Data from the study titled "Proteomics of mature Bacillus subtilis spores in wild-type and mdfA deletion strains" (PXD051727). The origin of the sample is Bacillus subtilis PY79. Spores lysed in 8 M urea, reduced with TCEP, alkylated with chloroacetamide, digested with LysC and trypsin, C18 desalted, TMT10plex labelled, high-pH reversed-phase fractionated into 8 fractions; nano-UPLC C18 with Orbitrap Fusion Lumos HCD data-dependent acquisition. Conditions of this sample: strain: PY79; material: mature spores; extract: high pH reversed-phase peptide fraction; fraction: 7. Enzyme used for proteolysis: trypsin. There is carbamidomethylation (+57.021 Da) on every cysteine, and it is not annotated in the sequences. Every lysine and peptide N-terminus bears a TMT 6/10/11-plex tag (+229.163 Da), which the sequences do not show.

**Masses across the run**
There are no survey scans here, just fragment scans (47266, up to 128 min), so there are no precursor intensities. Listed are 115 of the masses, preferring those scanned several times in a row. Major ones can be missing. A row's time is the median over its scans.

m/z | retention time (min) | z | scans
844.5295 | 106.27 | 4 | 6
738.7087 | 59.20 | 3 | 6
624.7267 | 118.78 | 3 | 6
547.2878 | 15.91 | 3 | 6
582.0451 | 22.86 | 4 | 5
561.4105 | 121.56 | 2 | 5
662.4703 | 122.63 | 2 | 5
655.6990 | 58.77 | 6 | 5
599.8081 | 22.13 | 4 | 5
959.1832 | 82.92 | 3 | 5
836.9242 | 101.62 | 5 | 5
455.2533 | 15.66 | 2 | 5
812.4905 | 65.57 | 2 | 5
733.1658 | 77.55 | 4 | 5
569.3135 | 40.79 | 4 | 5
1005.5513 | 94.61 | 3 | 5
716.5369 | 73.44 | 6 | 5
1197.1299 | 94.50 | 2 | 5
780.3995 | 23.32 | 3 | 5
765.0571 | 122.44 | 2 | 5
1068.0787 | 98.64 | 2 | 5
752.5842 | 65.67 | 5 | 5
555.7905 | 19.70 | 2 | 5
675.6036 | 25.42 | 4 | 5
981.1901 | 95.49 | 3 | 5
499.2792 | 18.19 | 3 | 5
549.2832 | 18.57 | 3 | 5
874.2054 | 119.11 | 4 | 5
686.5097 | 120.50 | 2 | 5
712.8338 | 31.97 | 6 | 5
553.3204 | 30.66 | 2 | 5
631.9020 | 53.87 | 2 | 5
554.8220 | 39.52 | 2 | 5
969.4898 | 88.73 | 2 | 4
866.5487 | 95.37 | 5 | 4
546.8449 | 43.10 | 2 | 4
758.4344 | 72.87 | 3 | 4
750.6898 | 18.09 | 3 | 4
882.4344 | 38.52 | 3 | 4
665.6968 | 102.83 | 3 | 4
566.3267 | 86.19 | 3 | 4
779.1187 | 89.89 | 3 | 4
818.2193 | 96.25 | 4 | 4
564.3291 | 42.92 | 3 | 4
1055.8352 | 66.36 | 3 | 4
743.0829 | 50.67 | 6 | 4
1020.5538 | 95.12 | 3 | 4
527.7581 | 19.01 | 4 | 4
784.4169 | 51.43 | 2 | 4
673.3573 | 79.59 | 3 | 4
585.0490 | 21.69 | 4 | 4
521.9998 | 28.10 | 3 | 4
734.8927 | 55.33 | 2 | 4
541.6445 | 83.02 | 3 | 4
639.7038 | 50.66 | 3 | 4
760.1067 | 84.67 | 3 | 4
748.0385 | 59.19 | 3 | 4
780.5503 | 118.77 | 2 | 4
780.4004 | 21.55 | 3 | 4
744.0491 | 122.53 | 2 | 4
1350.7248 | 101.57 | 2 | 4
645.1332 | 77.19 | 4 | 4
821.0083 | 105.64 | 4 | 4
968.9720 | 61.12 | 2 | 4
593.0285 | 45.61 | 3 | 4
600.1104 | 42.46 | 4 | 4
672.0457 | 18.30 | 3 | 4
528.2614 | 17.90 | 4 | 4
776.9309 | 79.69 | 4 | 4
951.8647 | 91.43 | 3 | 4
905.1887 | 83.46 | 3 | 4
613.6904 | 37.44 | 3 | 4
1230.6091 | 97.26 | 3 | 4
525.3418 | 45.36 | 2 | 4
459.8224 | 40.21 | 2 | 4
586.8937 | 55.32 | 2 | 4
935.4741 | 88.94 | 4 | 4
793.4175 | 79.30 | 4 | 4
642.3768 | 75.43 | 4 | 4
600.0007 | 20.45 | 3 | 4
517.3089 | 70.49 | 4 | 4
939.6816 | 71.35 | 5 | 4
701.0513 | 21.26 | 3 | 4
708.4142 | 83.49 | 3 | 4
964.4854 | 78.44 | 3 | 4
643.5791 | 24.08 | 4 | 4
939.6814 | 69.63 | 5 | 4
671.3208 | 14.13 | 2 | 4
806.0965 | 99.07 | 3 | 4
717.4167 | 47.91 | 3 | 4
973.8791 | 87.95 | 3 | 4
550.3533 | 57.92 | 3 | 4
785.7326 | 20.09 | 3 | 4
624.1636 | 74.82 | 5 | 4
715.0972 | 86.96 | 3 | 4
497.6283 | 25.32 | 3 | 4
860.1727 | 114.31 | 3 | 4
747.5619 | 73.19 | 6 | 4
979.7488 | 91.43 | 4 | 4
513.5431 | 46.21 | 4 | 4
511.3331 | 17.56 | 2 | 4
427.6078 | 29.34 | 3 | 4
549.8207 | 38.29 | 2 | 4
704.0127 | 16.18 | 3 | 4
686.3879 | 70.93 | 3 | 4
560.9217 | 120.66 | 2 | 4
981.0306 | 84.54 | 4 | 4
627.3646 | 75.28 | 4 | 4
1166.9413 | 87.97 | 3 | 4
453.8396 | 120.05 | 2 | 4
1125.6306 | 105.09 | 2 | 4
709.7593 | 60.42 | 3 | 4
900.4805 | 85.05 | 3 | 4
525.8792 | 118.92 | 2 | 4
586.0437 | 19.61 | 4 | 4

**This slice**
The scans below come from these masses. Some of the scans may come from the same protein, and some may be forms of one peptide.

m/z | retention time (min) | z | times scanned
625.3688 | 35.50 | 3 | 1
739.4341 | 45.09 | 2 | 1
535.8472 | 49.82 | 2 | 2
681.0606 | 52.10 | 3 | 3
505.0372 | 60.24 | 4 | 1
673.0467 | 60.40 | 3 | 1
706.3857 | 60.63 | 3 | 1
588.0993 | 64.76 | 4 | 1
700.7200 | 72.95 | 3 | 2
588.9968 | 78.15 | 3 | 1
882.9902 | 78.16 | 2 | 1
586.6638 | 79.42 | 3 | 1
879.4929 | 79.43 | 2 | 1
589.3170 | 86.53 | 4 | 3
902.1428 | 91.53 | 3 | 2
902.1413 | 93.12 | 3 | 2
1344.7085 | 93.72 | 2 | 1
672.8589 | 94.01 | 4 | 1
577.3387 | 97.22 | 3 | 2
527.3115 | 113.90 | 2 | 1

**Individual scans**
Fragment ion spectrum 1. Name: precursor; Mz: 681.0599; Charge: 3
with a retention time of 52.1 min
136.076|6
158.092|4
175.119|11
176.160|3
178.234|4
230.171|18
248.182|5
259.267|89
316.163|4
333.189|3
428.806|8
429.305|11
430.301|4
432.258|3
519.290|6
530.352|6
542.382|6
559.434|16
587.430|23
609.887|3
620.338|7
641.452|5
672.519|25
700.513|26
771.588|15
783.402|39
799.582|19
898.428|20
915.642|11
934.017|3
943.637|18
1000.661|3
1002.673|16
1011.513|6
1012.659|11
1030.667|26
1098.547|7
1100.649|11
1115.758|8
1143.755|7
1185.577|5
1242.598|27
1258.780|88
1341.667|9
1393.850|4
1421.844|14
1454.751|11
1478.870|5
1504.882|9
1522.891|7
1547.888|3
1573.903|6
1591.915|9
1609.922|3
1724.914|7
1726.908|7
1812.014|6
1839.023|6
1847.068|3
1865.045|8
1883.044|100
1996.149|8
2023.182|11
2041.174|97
Labelled peaks: 175.119 is y1 +R, 333.189 is y3 +GT, 432.258 is y4 +V, 519.290 is y5 +S, 620.338 is y6 +T, 783.402 is y7 +Y, 898.428 is y8 +D, 1011.513 is y9 +I, 1098.547 is y10 +S, 1185.577 is y11 +S, 1242.598 is y12 +G, 1341.667 is y13 +V, 1454.751 is y14 +L, 587.430 is b1 +K, 700.513 is b2 +L, 799.582 is b3 +V, 428.806 is b4 2+ +G, 943.637 is b5 +S, 1030.667 is b6 +S, 1143.755 is b7 +I, 1258.780 is b8 +D, 1421.844 is b9 +Y, 1522.891 is b10 +T, 1609.922 is b11 +S, 158.092 is y1-NH3, 316.163 is y3-NH3, 1012.659 is b6-H2O, 1504.882 is b10-H2O, 1591.915 is b11-H2O, 559.434 is a1, 672.519 is a2, 771.588 is a3, 915.642 is a5, 1002.673 is a6, 1115.758 is a7, 1393.850 is a9, 2041.174 is p, 136.076 is imm(Y), 230.171 is cleaved tag
Top candidate: KLVGSSIDYTSVGTR - very high
Protein: Fe(3+)-citrate-binding protein YfmC (yfmC, O34348)

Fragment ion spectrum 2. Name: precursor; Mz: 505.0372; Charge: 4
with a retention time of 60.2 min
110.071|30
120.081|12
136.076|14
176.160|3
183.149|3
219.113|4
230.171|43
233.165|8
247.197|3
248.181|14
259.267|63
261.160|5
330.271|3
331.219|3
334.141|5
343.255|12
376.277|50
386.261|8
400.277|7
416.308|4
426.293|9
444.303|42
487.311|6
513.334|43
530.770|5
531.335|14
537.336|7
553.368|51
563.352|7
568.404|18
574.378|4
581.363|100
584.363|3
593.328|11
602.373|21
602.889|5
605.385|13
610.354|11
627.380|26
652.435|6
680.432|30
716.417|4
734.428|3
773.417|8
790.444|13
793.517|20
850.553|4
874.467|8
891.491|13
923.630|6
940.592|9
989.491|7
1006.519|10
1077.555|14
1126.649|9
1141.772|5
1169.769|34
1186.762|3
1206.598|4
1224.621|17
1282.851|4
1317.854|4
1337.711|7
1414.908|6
Labelled peaks: 376.277 is y1 +K, 513.334 is y2 +H, 627.380 is y3 +N, 790.444 is y4 +Y, 891.491 is y5 +T, 1006.519 is y6 +D, 1077.555 is y7 +A, 1224.621 is y8 +F, 1337.711 is y9 +L, 343.255 is b1 +L, 444.303 is b2 +T, 581.363 is b3 +H, 680.432 is b4 +V, 793.517 is b5 +L, 940.592 is b6 +F, 1126.649 is b8 +AD, 610.354 is y3-NH3, 773.417 is y4-NH3, 874.467 is y5-NH3, 989.491 is y6-NH3, 530.770 is y7-NH3 2+, 426.293 is b2-H2O, 563.352 is b3-H2O, 416.308 is a2, 553.368 is a3, 652.435 is a4, 219.113 is internal FA, 233.165 is internal LF-CO, 261.160 is internal LF, 334.141 is internal FAD, 110.071 is imm(H), 120.081 is imm(F), 136.076 is imm(Y), 230.171 is cleaved tag
Top candidate: LTHVLFADTYNHK - very high
Protein: Protein IolH (iolH, P42418)

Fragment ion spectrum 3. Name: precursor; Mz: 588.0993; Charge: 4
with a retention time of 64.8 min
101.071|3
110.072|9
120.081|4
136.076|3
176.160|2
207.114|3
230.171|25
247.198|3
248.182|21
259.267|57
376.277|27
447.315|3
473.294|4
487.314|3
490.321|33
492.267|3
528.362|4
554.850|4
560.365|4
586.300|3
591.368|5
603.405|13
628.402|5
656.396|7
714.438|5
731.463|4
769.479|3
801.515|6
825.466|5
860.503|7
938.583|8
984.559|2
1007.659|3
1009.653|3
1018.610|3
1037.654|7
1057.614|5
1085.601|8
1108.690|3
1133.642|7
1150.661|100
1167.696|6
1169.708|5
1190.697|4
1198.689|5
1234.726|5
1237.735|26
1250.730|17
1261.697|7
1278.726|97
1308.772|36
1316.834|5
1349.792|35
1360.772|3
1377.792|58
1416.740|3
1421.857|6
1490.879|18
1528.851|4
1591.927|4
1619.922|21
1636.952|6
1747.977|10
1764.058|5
Labelled peaks: -
Top candidate: none found

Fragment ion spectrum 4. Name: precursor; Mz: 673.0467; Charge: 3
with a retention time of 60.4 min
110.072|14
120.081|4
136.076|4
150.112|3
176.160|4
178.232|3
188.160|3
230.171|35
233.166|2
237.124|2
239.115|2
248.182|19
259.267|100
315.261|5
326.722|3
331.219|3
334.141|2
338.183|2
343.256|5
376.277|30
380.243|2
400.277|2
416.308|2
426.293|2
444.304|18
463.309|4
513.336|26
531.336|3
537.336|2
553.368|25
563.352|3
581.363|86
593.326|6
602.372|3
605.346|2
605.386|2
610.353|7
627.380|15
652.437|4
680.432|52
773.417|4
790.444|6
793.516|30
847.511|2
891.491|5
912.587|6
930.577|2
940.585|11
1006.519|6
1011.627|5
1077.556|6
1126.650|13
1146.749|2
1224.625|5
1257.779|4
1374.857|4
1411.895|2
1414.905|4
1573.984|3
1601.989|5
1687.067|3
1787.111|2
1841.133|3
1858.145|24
Same neutral mass as scan 2, in a different charge state and at about the same time. The peaks in common include that scan's y1, y2, y3, y4, y5, y6, y7 and y8.
Labelled peaks: 376.277 is y1 +K, 513.336 is y2 +H, 627.380 is y3 +N, 790.444 is y4 +Y, 891.491 is y5 +T, 1006.519 is y6 +D, 1077.556 is y7 +A, 1224.625 is y8 +F, 343.256 is b1 +L, 444.304 is b2 +T, 581.363 is b3 +H, 680.432 is b4 +V, 793.516 is b5 +L, 940.585 is b6 +F, 1011.627 is b7 +A, 1126.650 is b8 +D, 610.353 is y3-NH3, 773.417 is y4-NH3, 426.293 is b2-H2O, 563.352 is b3-H2O, 605.346 is b9-H2O 2+, 315.261 is a1, 416.308 is a2, 553.368 is a3, 652.437 is a4, 912.587 is a6, 239.115 is internal TH, 334.141 is internal FAD, 338.183 is internal THV, 110.072 is imm(H), 120.081 is imm(F), 136.076 is imm(Y), 230.171 is cleaved tag
Top candidate: LTHVLFADTYNHK - very high
Protein: Protein IolH (iolH, P42418)
Further peaks fit a co-eluting peptide: TISAPLKLETQK (3+), giving 531.336 is b3, 602.372 is b4, 605.386 is y3, 847.511 is y5, 1411.895 is b9, 1414.905 is y8

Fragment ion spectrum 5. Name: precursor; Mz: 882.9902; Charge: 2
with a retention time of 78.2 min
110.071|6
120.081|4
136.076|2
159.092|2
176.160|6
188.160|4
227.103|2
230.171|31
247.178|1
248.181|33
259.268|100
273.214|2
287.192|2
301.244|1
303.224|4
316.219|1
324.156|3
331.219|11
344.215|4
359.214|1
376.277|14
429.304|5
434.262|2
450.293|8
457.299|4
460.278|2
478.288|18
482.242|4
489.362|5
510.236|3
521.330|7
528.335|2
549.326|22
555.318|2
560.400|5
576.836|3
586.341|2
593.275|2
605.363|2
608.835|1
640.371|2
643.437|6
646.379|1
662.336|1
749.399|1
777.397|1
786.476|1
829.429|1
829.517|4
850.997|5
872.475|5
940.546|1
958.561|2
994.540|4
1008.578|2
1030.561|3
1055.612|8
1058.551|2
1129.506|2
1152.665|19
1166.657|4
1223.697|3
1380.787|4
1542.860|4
Labelled peaks: 376.277 is y1 +K, 489.362 is y2 +L, 560.400 is y3 +A, 608.835 is y8 2+, 331.219 is b1 +T, 478.288 is b2 +F, 549.326 is b3 +A, 646.379 is b4 +P, 872.475 is b6 +PE, 1058.551 is b7 +W, 643.437 is y4-CH4SO, 829.517 is y5-CH4SO, 958.561 is y6-CH4SO, 1055.612 is y7-CH4SO, 1152.665 is y8-CH4SO, 576.836 is y8-CH4SO 2+, 1223.697 is y9-CH4SO, 460.278 is b2-H2O, 303.224 is a1, 450.293 is a2, 521.330 is a3, 1030.561 is a7, 850.997 is p-CH4SO 2+, 324.156 is internal PPE, 510.236 is internal PPEW, 120.081 is imm(F), 159.092 is imm(W), 230.171 is cleaved tag
Top candidate: TFAPPEWM[Oxidation]ALK - very high
Protein: 2-hydroxy-3-keto-5-methylthiopentenyl-1-phosphate phosphatase (mtnX, O31667)

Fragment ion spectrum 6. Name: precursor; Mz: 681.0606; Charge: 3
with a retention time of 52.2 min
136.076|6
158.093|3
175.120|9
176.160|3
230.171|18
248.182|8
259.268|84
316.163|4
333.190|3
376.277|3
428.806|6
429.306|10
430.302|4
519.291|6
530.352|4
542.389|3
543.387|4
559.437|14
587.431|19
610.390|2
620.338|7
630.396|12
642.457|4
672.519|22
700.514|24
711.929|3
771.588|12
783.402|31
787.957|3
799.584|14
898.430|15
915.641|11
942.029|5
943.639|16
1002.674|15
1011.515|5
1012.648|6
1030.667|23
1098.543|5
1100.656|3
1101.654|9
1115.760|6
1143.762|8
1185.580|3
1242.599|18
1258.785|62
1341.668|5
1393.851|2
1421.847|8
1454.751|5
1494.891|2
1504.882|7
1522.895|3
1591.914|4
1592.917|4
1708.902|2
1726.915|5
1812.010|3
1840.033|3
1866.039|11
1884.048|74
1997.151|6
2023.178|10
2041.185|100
Same precursor as scan 1 and at about the same time. Shared peaks include scan 1's y7, y8, y9, y10, y11, y12, y13 and y14.
Labelled peaks: 175.120 is y1 +R, 333.190 is y3 +GT, 519.291 is y5 +SV, 620.338 is y6 +T, 783.402 is y7 +Y, 898.430 is y8 +D, 1011.515 is y9 +I, 1098.543 is y10 +S, 1185.580 is y11 +S, 1242.599 is y12 +G, 1341.668 is y13 +V, 1454.751 is y14 +L, 587.431 is b1 +K, 700.514 is b2 +L, 799.584 is b3 +V, 428.806 is b4 2+ +G, 943.639 is b5 +S, 1030.667 is b6 +S, 1143.762 is b7 +I, 1258.785 is b8 +D, 1421.847 is b9 +Y, 1522.895 is b10 +T, 158.093 is y1-NH3, 316.163 is y3-NH3, 1504.882 is b10-H2O, 1591.914 is b11-H2O, 559.437 is a1, 672.519 is a2, 771.588 is a3, 915.641 is a5, 1002.674 is a6, 1115.760 is a7, 1393.851 is a9, 1494.891 is a10, 2041.185 is p, 136.076 is imm(Y), 230.171 is cleaved tag, 1592.917 is b11-H2O M+1
Top candidate: KLVGSSIDYTSVGTR - very high
Protein: Fe(3+)-citrate-binding protein YfmC (yfmC, O34348)

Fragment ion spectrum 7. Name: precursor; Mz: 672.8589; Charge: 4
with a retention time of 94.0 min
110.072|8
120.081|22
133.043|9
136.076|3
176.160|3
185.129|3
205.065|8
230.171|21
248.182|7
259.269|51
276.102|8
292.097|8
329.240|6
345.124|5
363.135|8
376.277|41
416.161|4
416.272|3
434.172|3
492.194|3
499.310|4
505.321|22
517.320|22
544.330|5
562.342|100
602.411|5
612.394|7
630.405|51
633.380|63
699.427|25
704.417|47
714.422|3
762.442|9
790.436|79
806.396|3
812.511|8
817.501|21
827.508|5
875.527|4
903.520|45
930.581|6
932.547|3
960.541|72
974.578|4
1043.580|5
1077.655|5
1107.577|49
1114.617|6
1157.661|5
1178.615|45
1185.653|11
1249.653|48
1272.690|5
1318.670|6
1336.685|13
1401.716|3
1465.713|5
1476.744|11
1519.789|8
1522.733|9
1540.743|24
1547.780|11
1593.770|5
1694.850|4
Labelled peaks: 376.277 is y1 +K, 505.321 is y2 +E, 562.342 is y3 +G, 633.380 is y4 +A, 704.417 is y5 +A, 817.501 is y6 +L, 930.581 is y7 +L, 1077.655 is y8 +F, 329.240 is b1 +V, 416.272 is b2 +S, 517.320 is b3 +T, 630.405 is b4 +I, 790.436 is b5 +C, 903.520 is b6 +I, 960.541 is b7 +G, 1107.577 is b8 +M[Oxidation], 1178.615 is b9 +A, 1249.653 is b10 +A, 1336.685 is b11 +S, 1540.743 is b13 +M[Oxidation]G, 544.330 is y3-H2O, 499.310 is b3-H2O, 612.394 is b4-H2O, 1043.580 is b8-CH4SO, 1114.617 is b9-CH4SO, 1185.653 is b10-CH4SO, 1272.690 is b11-CH4SO, 1318.670 is b11-H2O, 1465.713 is b12-H2O, 1476.744 is b13-CH4SO, 1522.733 is b13-H2O, 1547.780 is b14-CH4SO, 1593.770 is b14-H2O, 1694.850 is b15-CH4SO, 602.411 is a4, 762.442 is a5, 875.527 is a6, 932.547 is a7, 185.129 is internal LA, 205.065 is internal GM[Oxidation], 276.102 is internal GM[Oxidation]A, 292.097 is internal SM[Oxidation]G, 363.135 is internal ASM[Oxidation]G, 120.081 is imm(F), 133.043 is imm(C(cam)), 230.171 is cleaved tag
Top candidate: VSTICIGM[Oxidation]AASM[Oxidation]GAFLLAAGEK - very high
Protein: ATP-dependent Clp protease proteolytic subunit (clpP, P80244)

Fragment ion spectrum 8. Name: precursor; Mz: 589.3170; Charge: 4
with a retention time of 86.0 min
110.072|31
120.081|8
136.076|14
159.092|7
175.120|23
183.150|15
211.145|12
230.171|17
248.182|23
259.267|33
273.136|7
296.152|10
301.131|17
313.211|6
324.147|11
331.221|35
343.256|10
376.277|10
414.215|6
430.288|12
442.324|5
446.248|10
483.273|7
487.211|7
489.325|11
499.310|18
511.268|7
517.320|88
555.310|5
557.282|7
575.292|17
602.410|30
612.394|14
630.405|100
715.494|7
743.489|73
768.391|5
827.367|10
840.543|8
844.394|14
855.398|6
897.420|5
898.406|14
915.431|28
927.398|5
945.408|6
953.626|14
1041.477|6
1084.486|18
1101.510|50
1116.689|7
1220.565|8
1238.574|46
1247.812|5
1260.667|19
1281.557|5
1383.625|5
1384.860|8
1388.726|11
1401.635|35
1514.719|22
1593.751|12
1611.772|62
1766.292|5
Labelled peaks: 175.120 is y1 +R, 331.221 is y2 +R, 446.248 is y3 +D, 575.292 is y4 +E, 844.394 is y7 +GPD, 915.431 is y8 +A, 1101.510 is y9 +W, 1238.574 is y10 +H, 1401.635 is y11 +Y, 1514.719 is y12 +L, 1611.772 is y13 +P, 343.256 is b1 +L, 430.288 is b2 +S, 517.320 is b3 +S, 630.405 is b4 +L, 743.489 is b5 +L, 840.543 is b6 +P, 953.626 is b7 +L, 1116.689 is b8 +Y, 313.211 is y2-H2O, 557.282 is y4-H2O, 827.367 is y7-NH3, 897.420 is y8-H2O, 898.406 is y8-NH3, 1084.486 is y9-NH3, 1220.565 is y10-H2O, 1383.625 is y11-H2O, 1593.751 is y13-H2O, 499.310 is b3-H2O, 612.394 is b4-H2O, 489.325 is a3, 602.410 is a4, 715.494 is a5, 183.150 is internal LP-CO, 211.145 is internal LP, 273.136 is internal YH-CO, 296.152 is internal HW-CO, 301.131 is internal YH, 324.147 is internal HW, 414.215 is internal LYH, 487.211 is internal YHW, 511.268 is internal PLYH, 768.391 is internal PLYHWA, 110.072 is imm(H), 136.076 is imm(Y), 159.092 is imm(W), 230.171 is cleaved tag
Top candidate: LSSLLPLYHWAGPDEDRR - very high
Protein: Protein IolH (iolH, P42418)

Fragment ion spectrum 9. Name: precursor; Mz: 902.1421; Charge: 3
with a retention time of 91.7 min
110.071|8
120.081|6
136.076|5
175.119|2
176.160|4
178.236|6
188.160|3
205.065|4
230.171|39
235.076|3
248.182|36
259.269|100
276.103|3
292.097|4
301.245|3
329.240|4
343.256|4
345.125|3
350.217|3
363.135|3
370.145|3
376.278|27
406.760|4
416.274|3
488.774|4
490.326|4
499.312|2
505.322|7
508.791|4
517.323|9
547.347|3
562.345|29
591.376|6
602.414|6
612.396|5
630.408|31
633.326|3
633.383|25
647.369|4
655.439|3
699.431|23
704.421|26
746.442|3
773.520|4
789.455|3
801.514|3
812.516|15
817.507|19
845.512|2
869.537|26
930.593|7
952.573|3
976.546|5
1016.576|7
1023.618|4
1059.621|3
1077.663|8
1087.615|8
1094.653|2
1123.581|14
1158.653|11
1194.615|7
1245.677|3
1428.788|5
Relative to scan 7, the neutral mass is about 16.00 Da heavier. Shared peaks include that scan's y1, y2, y3, y4, y5, y6, y7 and y8. Moved by the same mass: scan 7's b8 to 1123.581, b9 to 1194.615.
Labelled peaks: 376.278 is y1 +K, 505.322 is y2 +E, 562.345 is y3 +G, 633.383 is y4 +A, 704.421 is y5 +A, 817.507 is y6 +L, 930.593 is y7 +L, 1077.663 is y8 +F, 329.240 is b1 +V, 416.274 is b2 +S, 517.323 is b3 +T, 630.408 is b4 +I, 1123.581 is b8, 1194.615 is b9 +A, 499.312 is b3-H2O, 612.396 is b4-H2O, 301.245 is a1, 602.414 is a4, 276.103 is internal M[Oxidation]GA, 292.097 is internal GM[Dioxidation]A, 363.135 is internal GM[Dioxidation]AA, 120.081 is imm(F), 230.171 is cleaved tag
Top candidate: VSTICIGM[Dioxidation]AASM[Oxidation]GAFLLAAGEK - high
Protein: ATP-dependent Clp protease proteolytic subunit (clpP, P80244)

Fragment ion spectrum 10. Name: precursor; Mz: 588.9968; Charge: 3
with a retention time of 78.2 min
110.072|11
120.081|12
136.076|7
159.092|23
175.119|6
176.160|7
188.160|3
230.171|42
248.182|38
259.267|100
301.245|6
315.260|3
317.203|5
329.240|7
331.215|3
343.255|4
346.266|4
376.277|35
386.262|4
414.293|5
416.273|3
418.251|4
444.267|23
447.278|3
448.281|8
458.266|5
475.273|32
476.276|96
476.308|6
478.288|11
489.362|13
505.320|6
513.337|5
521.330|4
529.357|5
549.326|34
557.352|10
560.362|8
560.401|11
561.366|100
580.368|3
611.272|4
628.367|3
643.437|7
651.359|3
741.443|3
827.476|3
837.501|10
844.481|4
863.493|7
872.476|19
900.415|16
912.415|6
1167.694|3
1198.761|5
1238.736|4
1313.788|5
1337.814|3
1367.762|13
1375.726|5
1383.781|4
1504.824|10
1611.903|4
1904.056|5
Same neutral mass as scan 5, at another charge and at about the same time. The peaks in common include scan 5's b2, b3, b6, y1, y2 and y3.
Labelled peaks: 376.277 is y1 +K, 489.362 is y2 +L, 560.401 is y3 +A, 478.288 is b2 +TF, 549.326 is b3 +A, 872.476 is b6 +PPE, 643.437 is y4-CH4SO, 628.367 is b4-H2O, 521.330 is a3, 844.481 is a6, 120.081 is imm(F), 159.092 is imm(W), 230.171 is cleaved tag
Top candidate: TFAPPEWM[Oxidation]ALK - very high
Protein: 2-hydroxy-3-keto-5-methylthiopentenyl-1-phosphate phosphatase (mtnX, O31667)

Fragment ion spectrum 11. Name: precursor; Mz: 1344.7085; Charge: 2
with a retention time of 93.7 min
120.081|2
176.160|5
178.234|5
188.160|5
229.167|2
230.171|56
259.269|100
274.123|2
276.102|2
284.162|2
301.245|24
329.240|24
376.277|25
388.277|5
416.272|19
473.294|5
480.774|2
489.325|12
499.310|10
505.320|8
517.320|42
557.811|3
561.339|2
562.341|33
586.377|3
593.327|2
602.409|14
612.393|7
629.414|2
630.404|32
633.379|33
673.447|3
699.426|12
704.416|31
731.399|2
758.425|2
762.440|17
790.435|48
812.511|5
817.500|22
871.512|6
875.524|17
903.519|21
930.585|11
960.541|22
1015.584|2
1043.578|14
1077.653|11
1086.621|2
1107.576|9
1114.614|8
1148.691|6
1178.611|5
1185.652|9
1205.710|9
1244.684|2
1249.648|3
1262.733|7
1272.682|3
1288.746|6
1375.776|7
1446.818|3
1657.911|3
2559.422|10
Same neutral mass as scan 7, in a different charge state and at about the same time. Shared peaks include that scan's y1, y2, y3, y4, y5, y6, y7 and y8.
Labelled peaks: 376.277 is y1 +K, 505.320 is y2 +E, 562.341 is y3 +G, 633.379 is y4 +A, 704.416 is y5 +A, 817.500 is y6 +L, 930.585 is y7 +L, 1077.653 is y8 +F, 1148.691 is y9 +A, 1205.710 is y10 +G, 329.240 is b1 +V, 416.272 is b2 +S, 517.320 is b3 +T, 630.404 is b4 +I, 790.435 is b5 +C, 903.519 is b6 +I, 960.541 is b7 +G, 1107.576 is b8 +M[Oxidation], 1178.611 is b9 +A, 1249.648 is b10 +A, 1288.746 is y11-CH4SO, 1375.776 is y12-CH4SO, 1446.818 is y13-CH4SO, 499.310 is b3-H2O, 612.393 is b4-H2O, 1043.578 is b8-CH4SO, 1114.614 is b9-CH4SO, 1185.652 is b10-CH4SO, 1272.682 is b11-CH4SO, 301.245 is a1, 388.277 is a2, 489.325 is a3, 602.409 is a4, 762.440 is a5, 875.524 is a6, 274.123 is internal IC, 276.102 is internal GM[Oxidation]A, 120.081 is imm(F), 230.171 is cleaved tag
Top candidate: VSTICIGM[Oxidation]AASM[Oxidation]GAFLLAAGEK - very high
Protein: ATP-dependent Clp protease proteolytic subunit (clpP, P80244)

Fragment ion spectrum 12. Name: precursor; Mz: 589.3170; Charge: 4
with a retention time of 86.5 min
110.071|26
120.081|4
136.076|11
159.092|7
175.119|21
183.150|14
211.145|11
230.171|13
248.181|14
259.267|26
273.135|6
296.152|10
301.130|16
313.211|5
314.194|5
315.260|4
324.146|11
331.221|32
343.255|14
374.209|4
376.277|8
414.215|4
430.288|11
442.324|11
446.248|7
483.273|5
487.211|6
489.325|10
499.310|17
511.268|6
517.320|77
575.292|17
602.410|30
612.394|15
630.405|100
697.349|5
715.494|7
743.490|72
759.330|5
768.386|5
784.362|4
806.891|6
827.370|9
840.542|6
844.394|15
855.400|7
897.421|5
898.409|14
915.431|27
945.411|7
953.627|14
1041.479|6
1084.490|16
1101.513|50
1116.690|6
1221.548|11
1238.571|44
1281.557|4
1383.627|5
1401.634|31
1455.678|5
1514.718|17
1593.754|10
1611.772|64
Same precursor as scan 8. Shared peaks include scan 8's y4, y7, y8, y9, y10, y11, y12 and y13.
Labelled peaks: 175.119 is y1 +R, 331.221 is y2 +R, 446.248 is y3 +D, 575.292 is y4 +E, 844.394 is y7 +GPD, 915.431 is y8 +A, 1101.513 is y9 +W, 1238.571 is y10 +H, 1401.634 is y11 +Y, 1514.718 is y12 +L, 1611.772 is y13 +P, 343.255 is b1 +L, 430.288 is b2 +S, 517.320 is b3 +S, 630.405 is b4 +L, 743.490 is b5 +L, 840.542 is b6 +P, 953.627 is b7 +L, 1116.690 is b8 +Y, 313.211 is y2-H2O, 314.194 is y2-NH3, 827.370 is y7-NH3, 897.421 is y8-H2O, 898.409 is y8-NH3, 1084.490 is y9-NH3, 1221.548 is y10-NH3, 1383.627 is y11-H2O, 1593.754 is y13-H2O, 499.310 is b3-H2O, 612.394 is b4-H2O, 315.260 is a1, 489.325 is a3, 602.410 is a4, 715.494 is a5, 183.150 is internal LP-CO, 211.145 is internal LP, 273.135 is internal YH-CO, 296.152 is internal HW-CO, 301.130 is internal YH, 324.146 is internal HW, 374.209 is internal PLY, 414.215 is internal LYH, 487.211 is internal YHW, 511.268 is internal PLYH, 697.349 is internal PLYHW, 768.386 is internal PLYHWA, 110.071 is imm(H), 136.076 is imm(Y), 159.092 is imm(W), 230.171 is cleaved tag
Top candidate: LSSLLPLYHWAGPDEDRR - very high
Protein: Protein IolH (iolH, P42418)

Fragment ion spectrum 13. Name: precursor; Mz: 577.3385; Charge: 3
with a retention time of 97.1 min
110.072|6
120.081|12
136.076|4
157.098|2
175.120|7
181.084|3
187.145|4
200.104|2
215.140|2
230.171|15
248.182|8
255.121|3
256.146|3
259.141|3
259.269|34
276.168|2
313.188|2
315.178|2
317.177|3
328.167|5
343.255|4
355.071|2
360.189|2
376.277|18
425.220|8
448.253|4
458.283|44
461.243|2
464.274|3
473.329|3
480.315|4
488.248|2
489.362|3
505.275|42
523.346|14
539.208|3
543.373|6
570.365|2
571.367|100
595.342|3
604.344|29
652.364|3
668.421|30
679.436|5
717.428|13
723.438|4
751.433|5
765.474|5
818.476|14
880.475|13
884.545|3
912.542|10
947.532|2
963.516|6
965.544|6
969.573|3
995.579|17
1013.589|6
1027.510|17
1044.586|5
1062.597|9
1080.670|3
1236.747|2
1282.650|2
Labelled peaks: 175.120 is y1 +R, 276.168 is y2 +T, 448.253 is y4 +AT, 505.275 is y5 +G, 604.344 is y6 +V, 717.428 is y7 +L, 818.476 is y8 +T, 965.544 is y9 +F, 1062.597 is y10 +P, 343.255 is b1 +L, 458.283 is b2 +D, 571.367 is b3 +L, 668.421 is b4 +P, 765.474 is b5 +P, 912.542 is b6 +F, 1013.589 is b7 +T, 259.141 is y2-NH3, 360.189 is y3-NH3, 488.248 is y5-NH3, 947.532 is y9-H2O, 1044.586 is y10-H2O, 995.579 is b7-H2O, 543.373 is a3, 884.545 is a6, 157.098 is internal VG, 187.145 is internal TL-CO, 215.140 is internal TL, 120.081 is imm(F), 230.171 is cleaved tag
Top candidate: LDLPPFTLVGATTR - very high
Protein: Holliday junction branch migration complex subunit RuvB (ruvB, O32055)

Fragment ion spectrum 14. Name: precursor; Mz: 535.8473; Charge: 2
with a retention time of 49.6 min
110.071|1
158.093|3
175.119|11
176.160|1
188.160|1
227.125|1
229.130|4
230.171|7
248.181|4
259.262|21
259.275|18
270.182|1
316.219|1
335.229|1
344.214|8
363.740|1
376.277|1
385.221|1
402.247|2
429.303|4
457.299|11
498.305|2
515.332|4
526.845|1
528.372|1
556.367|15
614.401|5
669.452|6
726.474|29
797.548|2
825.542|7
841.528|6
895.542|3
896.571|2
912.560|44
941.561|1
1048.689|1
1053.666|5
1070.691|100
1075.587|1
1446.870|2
Labelled peaks: 175.119 is y1 +R, 402.247 is y4 +GVA, 515.332 is y5 +L, 614.401 is y6 +V, 344.214 is b1 +N, 457.299 is b2 +I, 556.367 is b3 +V, 669.452 is b4 +L, 726.474 is b5 +G, 825.542 is b6 +V, 896.571 is b7 +A, 158.093 is y1-NH3, 229.130 is y2-NH3, 385.221 is y4-NH3, 498.305 is y5-NH3, 316.219 is a1, 429.303 is a2, 528.372 is a3, 797.548 is a6, 526.845 is p-H2O 2+, 1070.691 is p, 270.182 is internal VLG, 230.171 is cleaved tag
Top candidate: NIVLGVAR - very high
Protein: Fe(3+)-citrate-binding protein YfmC (yfmC, O34348)

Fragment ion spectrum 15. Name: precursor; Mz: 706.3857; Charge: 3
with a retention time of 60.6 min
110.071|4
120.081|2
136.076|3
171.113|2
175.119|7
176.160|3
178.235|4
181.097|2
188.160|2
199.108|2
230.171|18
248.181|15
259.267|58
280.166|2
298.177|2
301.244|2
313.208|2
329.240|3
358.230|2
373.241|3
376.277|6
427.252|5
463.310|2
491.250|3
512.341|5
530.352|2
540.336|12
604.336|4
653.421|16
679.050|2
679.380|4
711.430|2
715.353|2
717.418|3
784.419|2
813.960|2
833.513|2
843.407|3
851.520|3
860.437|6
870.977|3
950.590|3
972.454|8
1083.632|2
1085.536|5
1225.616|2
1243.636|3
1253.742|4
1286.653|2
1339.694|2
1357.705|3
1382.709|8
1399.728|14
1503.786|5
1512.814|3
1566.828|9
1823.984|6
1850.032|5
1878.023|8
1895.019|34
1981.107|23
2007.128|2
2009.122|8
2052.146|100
Labelled peaks: 175.119 is y1 +R, 181.097 is y3 2+ +GE, 860.437 is y7, 1399.728 is y12, 1512.814 is y13 +I, 491.250 is b2 +M[Oxidation]N, 604.336 is b3 +L, 717.418 is b4 +I, 715.353 is y6-NH3, 843.407 is y7-NH3, 972.454 is y8-NH3, 1085.536 is y9-NH3, 1382.709 is y12-NH3, 427.252 is b2-CH4SO, 540.336 is b3-CH4SO, 653.421 is b4-CH4SO, 851.520 is b6-CH4SO, 950.590 is b7-CH4SO, 1878.023 is b15-CH4SO, 230.171 is cleaved tag
Top candidate: M[Oxidation]NLIPTVIEQTNRGER isolated at M+1 - high
Protein: ATP-dependent Clp protease proteolytic subunit (clpP, P80244)

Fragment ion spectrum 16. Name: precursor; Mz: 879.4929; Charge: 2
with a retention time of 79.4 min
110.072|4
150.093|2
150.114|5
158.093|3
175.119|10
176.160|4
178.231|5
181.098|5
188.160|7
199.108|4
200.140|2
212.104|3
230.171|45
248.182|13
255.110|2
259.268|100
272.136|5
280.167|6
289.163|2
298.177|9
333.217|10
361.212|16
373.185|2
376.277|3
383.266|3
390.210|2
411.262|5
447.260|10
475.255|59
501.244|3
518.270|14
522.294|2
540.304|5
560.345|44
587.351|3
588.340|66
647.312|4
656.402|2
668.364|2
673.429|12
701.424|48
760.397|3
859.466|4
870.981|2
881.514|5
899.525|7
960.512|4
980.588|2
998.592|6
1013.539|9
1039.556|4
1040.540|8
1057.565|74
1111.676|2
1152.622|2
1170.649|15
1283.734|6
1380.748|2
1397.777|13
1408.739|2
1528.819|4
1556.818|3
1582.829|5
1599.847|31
Labelled peaks: 175.119 is y1 +R, 289.163 is y2 +N, 390.210 is y3 +T, 518.270 is y4 +Q, 647.312 is y5 +E, 760.397 is y6 +I, 859.466 is y7 +V, 960.512 is y8 +T, 1057.565 is y9 +P, 1170.649 is y10 +I, 1283.734 is y11 +L, 1397.777 is y12 +N, 361.212 is b1 +M, 475.255 is b2 +N, 588.340 is b3 +L, 701.424 is b4 +I, 899.525 is b6 +PT, 998.592 is b7 +V, 1111.676 is b8 +I, 158.093 is y1-NH3, 272.136 is y2-NH3, 373.185 is y3-NH3, 501.244 is y4-NH3, 1039.556 is y9-H2O, 1040.540 is y9-NH3, 1380.748 is y12-NH3, 881.514 is b6-H2O, 980.588 is b7-H2O, 333.217 is a1, 447.260 is a2, 560.345 is a3, 673.429 is a4, 870.981 is p-NH3 2+, 181.098 is internal PT-H2O, 199.108 is internal PT, 280.167 is internal PTV-H2O, 298.177 is internal PTV, 411.262 is internal IPTV, 540.304 is internal PTVIE, 668.364 is internal PTVIEQ, 230.171 is cleaved tag
Top candidate: MNLIPTVIEQTNR - very high
Protein: ATP-dependent Clp protease proteolytic subunit (clpP, P80244)

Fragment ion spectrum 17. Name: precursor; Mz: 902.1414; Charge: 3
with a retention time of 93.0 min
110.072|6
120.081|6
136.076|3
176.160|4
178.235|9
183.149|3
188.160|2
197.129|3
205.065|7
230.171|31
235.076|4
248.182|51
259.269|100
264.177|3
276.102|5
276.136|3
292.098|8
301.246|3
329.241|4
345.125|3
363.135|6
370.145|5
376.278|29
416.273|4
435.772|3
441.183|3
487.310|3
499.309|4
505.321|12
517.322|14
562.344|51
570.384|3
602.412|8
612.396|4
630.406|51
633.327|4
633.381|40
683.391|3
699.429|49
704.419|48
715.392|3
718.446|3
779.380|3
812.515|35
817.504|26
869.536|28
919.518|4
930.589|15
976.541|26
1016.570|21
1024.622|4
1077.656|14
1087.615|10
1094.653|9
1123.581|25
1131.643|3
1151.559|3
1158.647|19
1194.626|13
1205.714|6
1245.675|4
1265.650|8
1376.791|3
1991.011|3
Same precursor as scan 9. Shared peaks include scan 9's y1, y2, y3, y4, y5, y6, y7 and y8.
Labelled peaks: 376.278 is y1 +K, 505.321 is y2 +E, 562.344 is y3 +G, 633.381 is y4 +A, 704.419 is y5 +A, 817.504 is y6 +L, 930.589 is y7 +L, 1077.656 is y8 +F, 1205.714 is y10 +GA, 329.241 is b1 +V, 416.273 is b2 +S, 517.322 is b3 +T, 630.406 is b4 +I, 1123.581 is b8, 1265.650 is b10 +AA, 487.310 is y2-H2O, 499.309 is b3-H2O, 612.396 is b4-H2O, 301.246 is a1, 602.412 is a4, 205.065 is internal M[Oxidation]G, 235.076 is internal M[Dioxidation]A, 276.102 is internal M[Oxidation]GA, 276.136 is internal GAF, 292.098 is internal GM[Dioxidation]A, 363.135 is internal GM[Dioxidation]AA, 120.081 is imm(F), 230.171 is cleaved tag
Top candidate: VSTICIGM[Dioxidation]AASM[Oxidation]GAFLLAAGEK - high
Protein: ATP-dependent Clp protease proteolytic subunit (clpP, P80244)

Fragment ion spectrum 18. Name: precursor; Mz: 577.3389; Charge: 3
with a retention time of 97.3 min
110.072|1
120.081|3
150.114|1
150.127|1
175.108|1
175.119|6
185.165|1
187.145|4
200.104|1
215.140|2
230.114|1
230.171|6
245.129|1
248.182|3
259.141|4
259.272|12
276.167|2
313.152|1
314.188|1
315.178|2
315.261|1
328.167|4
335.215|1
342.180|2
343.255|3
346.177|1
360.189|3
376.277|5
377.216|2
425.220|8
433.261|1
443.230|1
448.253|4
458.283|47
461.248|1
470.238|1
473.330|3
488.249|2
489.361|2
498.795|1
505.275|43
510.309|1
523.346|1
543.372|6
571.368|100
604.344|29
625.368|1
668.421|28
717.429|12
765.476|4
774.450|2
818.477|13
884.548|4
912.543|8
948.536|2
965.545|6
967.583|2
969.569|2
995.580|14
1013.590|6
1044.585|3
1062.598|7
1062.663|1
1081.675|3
Same precursor as scan 13 and at about the same time. The peaks in common include that scan's y2, y4, y5, y6, y7, y8, y9 and y10.
Labelled peaks: 175.119 is y1 +R, 276.167 is y2 +T, 377.216 is y3 +T, 448.253 is y4 +A, 505.275 is y5 +G, 604.344 is y6 +V, 717.429 is y7 +L, 818.477 is y8 +T, 965.545 is y9 +F, 1062.598 is y10 +P, 343.255 is b1 +L, 458.283 is b2 +D, 571.368 is b3 +L, 668.421 is b4 +P, 765.476 is b5 +P, 912.543 is b6 +F, 1013.590 is b7 +T, 259.141 is y2-NH3, 360.189 is y3-NH3, 488.249 is y5-NH3, 1044.585 is y10-H2O, 995.580 is b7-H2O, 315.261 is a1, 543.372 is a3, 884.548 is a6, 187.145 is internal TL-CO, 215.140 is internal TL, 230.114 is internal GAT, 245.129 is internal PF, 328.167 is internal PFT-H2O, 342.180 is internal PPF, 346.177 is internal PFT, 443.230 is internal PPFT, 120.081 is imm(F), 230.171 is cleaved tag
Top candidate: LDLPPFTLVGATTR - very high
Protein: Holliday junction branch migration complex subunit RuvB (ruvB, O32055)

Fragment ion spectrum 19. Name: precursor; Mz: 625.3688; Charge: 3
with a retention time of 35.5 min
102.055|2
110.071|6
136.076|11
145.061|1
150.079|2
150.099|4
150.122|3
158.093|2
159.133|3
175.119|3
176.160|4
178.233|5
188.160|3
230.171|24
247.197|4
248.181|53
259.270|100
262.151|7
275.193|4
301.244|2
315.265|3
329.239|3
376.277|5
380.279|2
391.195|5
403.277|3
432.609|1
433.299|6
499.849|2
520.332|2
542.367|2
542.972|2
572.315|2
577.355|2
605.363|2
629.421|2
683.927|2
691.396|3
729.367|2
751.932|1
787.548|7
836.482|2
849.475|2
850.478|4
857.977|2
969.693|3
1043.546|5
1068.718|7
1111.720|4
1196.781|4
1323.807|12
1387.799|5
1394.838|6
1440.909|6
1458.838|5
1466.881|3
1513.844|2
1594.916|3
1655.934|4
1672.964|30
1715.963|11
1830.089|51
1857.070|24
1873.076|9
Labelled peaks: -
Top candidate: unidentified

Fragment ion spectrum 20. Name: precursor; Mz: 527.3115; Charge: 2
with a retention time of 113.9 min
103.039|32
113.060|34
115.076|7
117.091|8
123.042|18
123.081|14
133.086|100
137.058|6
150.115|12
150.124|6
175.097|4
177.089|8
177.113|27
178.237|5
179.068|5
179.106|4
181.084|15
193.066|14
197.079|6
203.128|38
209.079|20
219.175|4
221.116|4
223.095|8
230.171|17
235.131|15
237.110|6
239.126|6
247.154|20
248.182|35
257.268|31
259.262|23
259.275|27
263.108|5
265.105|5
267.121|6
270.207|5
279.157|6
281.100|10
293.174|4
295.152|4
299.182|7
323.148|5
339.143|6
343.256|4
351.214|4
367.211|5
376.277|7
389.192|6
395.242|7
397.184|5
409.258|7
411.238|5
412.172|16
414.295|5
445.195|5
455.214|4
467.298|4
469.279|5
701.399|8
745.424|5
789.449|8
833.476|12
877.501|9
Labelled peaks: -
Top candidate: none found

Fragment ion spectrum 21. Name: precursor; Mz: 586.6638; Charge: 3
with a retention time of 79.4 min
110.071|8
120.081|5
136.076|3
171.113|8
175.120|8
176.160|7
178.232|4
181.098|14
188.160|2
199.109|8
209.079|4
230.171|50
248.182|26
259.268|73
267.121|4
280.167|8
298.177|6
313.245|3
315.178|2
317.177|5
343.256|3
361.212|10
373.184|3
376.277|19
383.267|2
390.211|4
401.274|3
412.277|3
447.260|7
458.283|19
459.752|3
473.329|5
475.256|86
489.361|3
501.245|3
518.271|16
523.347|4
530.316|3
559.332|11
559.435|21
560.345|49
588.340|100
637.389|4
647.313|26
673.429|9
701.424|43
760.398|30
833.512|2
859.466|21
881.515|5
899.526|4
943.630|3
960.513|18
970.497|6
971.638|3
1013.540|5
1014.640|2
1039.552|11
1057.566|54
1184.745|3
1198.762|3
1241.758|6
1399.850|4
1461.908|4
The same neutral mass as scan 16, at another charge and at about the same time. The peaks in common include that scan's y1, y3, y4, y5, y6, y7, y8 and y9.
Labelled peaks: 175.120 is y1 +R, 390.211 is y3 +TN, 518.271 is y4 +Q, 647.313 is y5 +E, 760.398 is y6 +I, 859.466 is y7 +V, 960.513 is y8 +T, 1057.566 is y9 +P, 361.212 is b1 +M, 475.256 is b2 +N, 588.340 is b3 +L, 701.424 is b4 +I, 899.526 is b6 +PT, 373.184 is y3-NH3, 501.245 is y4-NH3, 1039.552 is y9-H2O, 881.515 is b6-H2O, 447.260 is a2, 560.345 is a3, 673.429 is a4, 171.113 is internal PT-CO, 181.098 is internal PT-H2O, 199.109 is internal PT, 280.167 is internal PTV-H2O, 298.177 is internal PTV, 230.171 is cleaved tag
Top candidate: MNLIPTVIEQTNR - very high
Protein: ATP-dependent Clp protease proteolytic subunit (clpP, P80244)

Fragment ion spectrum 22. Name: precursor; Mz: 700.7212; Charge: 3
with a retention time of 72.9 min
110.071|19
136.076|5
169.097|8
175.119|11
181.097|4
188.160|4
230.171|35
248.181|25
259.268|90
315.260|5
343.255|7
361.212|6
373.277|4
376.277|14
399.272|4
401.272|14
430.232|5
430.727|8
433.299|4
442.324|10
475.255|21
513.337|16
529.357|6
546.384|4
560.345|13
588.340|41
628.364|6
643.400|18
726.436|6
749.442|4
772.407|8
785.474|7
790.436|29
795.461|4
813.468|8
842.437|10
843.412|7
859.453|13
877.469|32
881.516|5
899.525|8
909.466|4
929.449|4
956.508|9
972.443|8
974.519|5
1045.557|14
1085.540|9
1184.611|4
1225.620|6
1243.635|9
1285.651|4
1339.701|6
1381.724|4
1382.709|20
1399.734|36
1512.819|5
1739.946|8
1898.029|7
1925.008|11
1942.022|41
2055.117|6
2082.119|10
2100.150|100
Compared with scan 16, the neutral mass is about 342.17 Da heavier. Recurring here: that scan's b1, b2, b3, b6 and y1. Moved by the same mass: scan 16's y9 to 1399.734 (y12 here), y10 to 1512.819 (y13 here).
Labelled peaks: 175.119 is y1 +R, 181.097 is y3 2+ +GE, 1399.734 is y12, 1512.819 is y13 +I, 361.212 is b1 +M, 475.255 is b2 +N, 588.340 is b3 +L, 899.525 is b6 +IPT, 843.412 is y7-NH3, 1085.540 is y9-NH3, 1184.611 is y10-NH3, 1285.651 is y11-NH3, 1381.724 is y12-H2O, 1382.709 is y12-NH3, 881.516 is b6-H2O, 560.345 is a3, 2100.150 is p, 230.171 is cleaved tag
Top candidate: MNLIPTVIEQTNRGER - very high
Protein: ATP-dependent Clp protease proteolytic subunit (clpP, P80244)

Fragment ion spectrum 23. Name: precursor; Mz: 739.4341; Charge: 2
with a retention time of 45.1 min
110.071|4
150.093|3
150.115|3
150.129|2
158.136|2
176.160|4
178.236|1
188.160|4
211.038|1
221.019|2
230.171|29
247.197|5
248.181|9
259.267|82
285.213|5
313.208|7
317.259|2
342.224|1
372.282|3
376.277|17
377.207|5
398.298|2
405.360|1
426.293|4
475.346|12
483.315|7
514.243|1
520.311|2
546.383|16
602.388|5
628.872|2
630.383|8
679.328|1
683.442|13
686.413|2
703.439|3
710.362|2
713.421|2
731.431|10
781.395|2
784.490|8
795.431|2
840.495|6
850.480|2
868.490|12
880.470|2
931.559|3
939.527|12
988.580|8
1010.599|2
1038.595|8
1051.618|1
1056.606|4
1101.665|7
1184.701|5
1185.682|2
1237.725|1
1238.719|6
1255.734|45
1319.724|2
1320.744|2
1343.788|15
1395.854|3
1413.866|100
Labelled peaks: 376.277 is y1 +K, 475.346 is y2 +V, 546.383 is y3 +A, 683.442 is y4 +H, 342.224 is y4 2+, 784.490 is y5 +T, 931.559 is y6 +F, 988.580 is y7 +G, 1101.665 is y8 +L, 377.207 is b1 +M[Oxidation], 795.431 is b5, 426.293 is b2-CH4SO, 483.315 is b3-CH4SO, 630.383 is b4-CH4SO, 731.431 is b5-CH4SO, 868.490 is b6-CH4SO, 939.527 is b7-CH4SO, 1038.595 is b8-CH4SO, 110.071 is imm(H), 230.171 is cleaved tag
Top candidate: M[Oxidation]LGFTHAVK - very high
Protein: Fe(3+)-citrate-binding protein YfmC (yfmC, O34348)

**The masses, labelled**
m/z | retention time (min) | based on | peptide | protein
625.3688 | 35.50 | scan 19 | unassigned | -
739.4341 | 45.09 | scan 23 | M[Oxidation]LGFTHAVK | yfmC
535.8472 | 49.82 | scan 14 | NIVLGVAR | yfmC
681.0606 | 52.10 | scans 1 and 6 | KLVGSSIDYTSVGTR | yfmC
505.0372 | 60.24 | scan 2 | LTHVLFADTYNHK | iolH
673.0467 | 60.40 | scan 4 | LTHVLFADTYNHK | iolH
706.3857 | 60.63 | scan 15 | M[Oxidation]NLIPTVIEQTNRGER isolated at M+1 | clpP
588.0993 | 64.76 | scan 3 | unassigned | -
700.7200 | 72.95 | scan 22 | MNLIPTVIEQTNRGER | clpP
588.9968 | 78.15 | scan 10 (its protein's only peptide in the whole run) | TFAPPEWM[Oxidation]ALK | mtnX (rests on one peptide)
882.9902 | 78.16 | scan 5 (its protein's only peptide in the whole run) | TFAPPEWM[Oxidation]ALK | mtnX (rests on one peptide)
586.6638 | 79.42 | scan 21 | MNLIPTVIEQTNR | clpP
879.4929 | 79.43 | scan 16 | MNLIPTVIEQTNR | clpP
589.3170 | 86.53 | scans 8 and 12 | LSSLLPLYHWAGPDEDRR | iolH
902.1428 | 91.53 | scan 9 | VSTICIGM[Dioxidation]AASM[Oxidation]GAFLLAAGEK | clpP
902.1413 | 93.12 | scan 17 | VSTICIGM[Dioxidation]AASM[Oxidation]GAFLLAAGEK | clpP
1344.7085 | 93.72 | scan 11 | VSTICIGM[Oxidation]AASM[Oxidation]GAFLLAAGEK | clpP
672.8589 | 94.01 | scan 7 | VSTICIGM[Oxidation]AASM[Oxidation]GAFLLAAGEK | clpP
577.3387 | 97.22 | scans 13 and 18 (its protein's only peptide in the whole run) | LDLPPFTLVGATTR | ruvB (rests on one peptide)
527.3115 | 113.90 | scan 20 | unassigned | -

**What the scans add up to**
- Scans 1, 6, 14 and 23: 3 peptides of Fe(3+)-citrate-binding protein YfmC (yfmC, O34348). These scans cover residues 93-107, 198-205 and 224-232 of its 315 residues.
- Scans 2, 4, 8 and 12: 2 peptides of Protein IolH (iolH, P42418). These scans cover residues 67-84 and 200-212 of its 289 residues.
- Scans 7, 9, 11, 15, 16, 17, 21 and 22: 3 peptides of ATP-dependent Clp protease proteolytic subunit (clpP, P80244). These scans cover residues 1-16 and 88-109 of its 197 residues.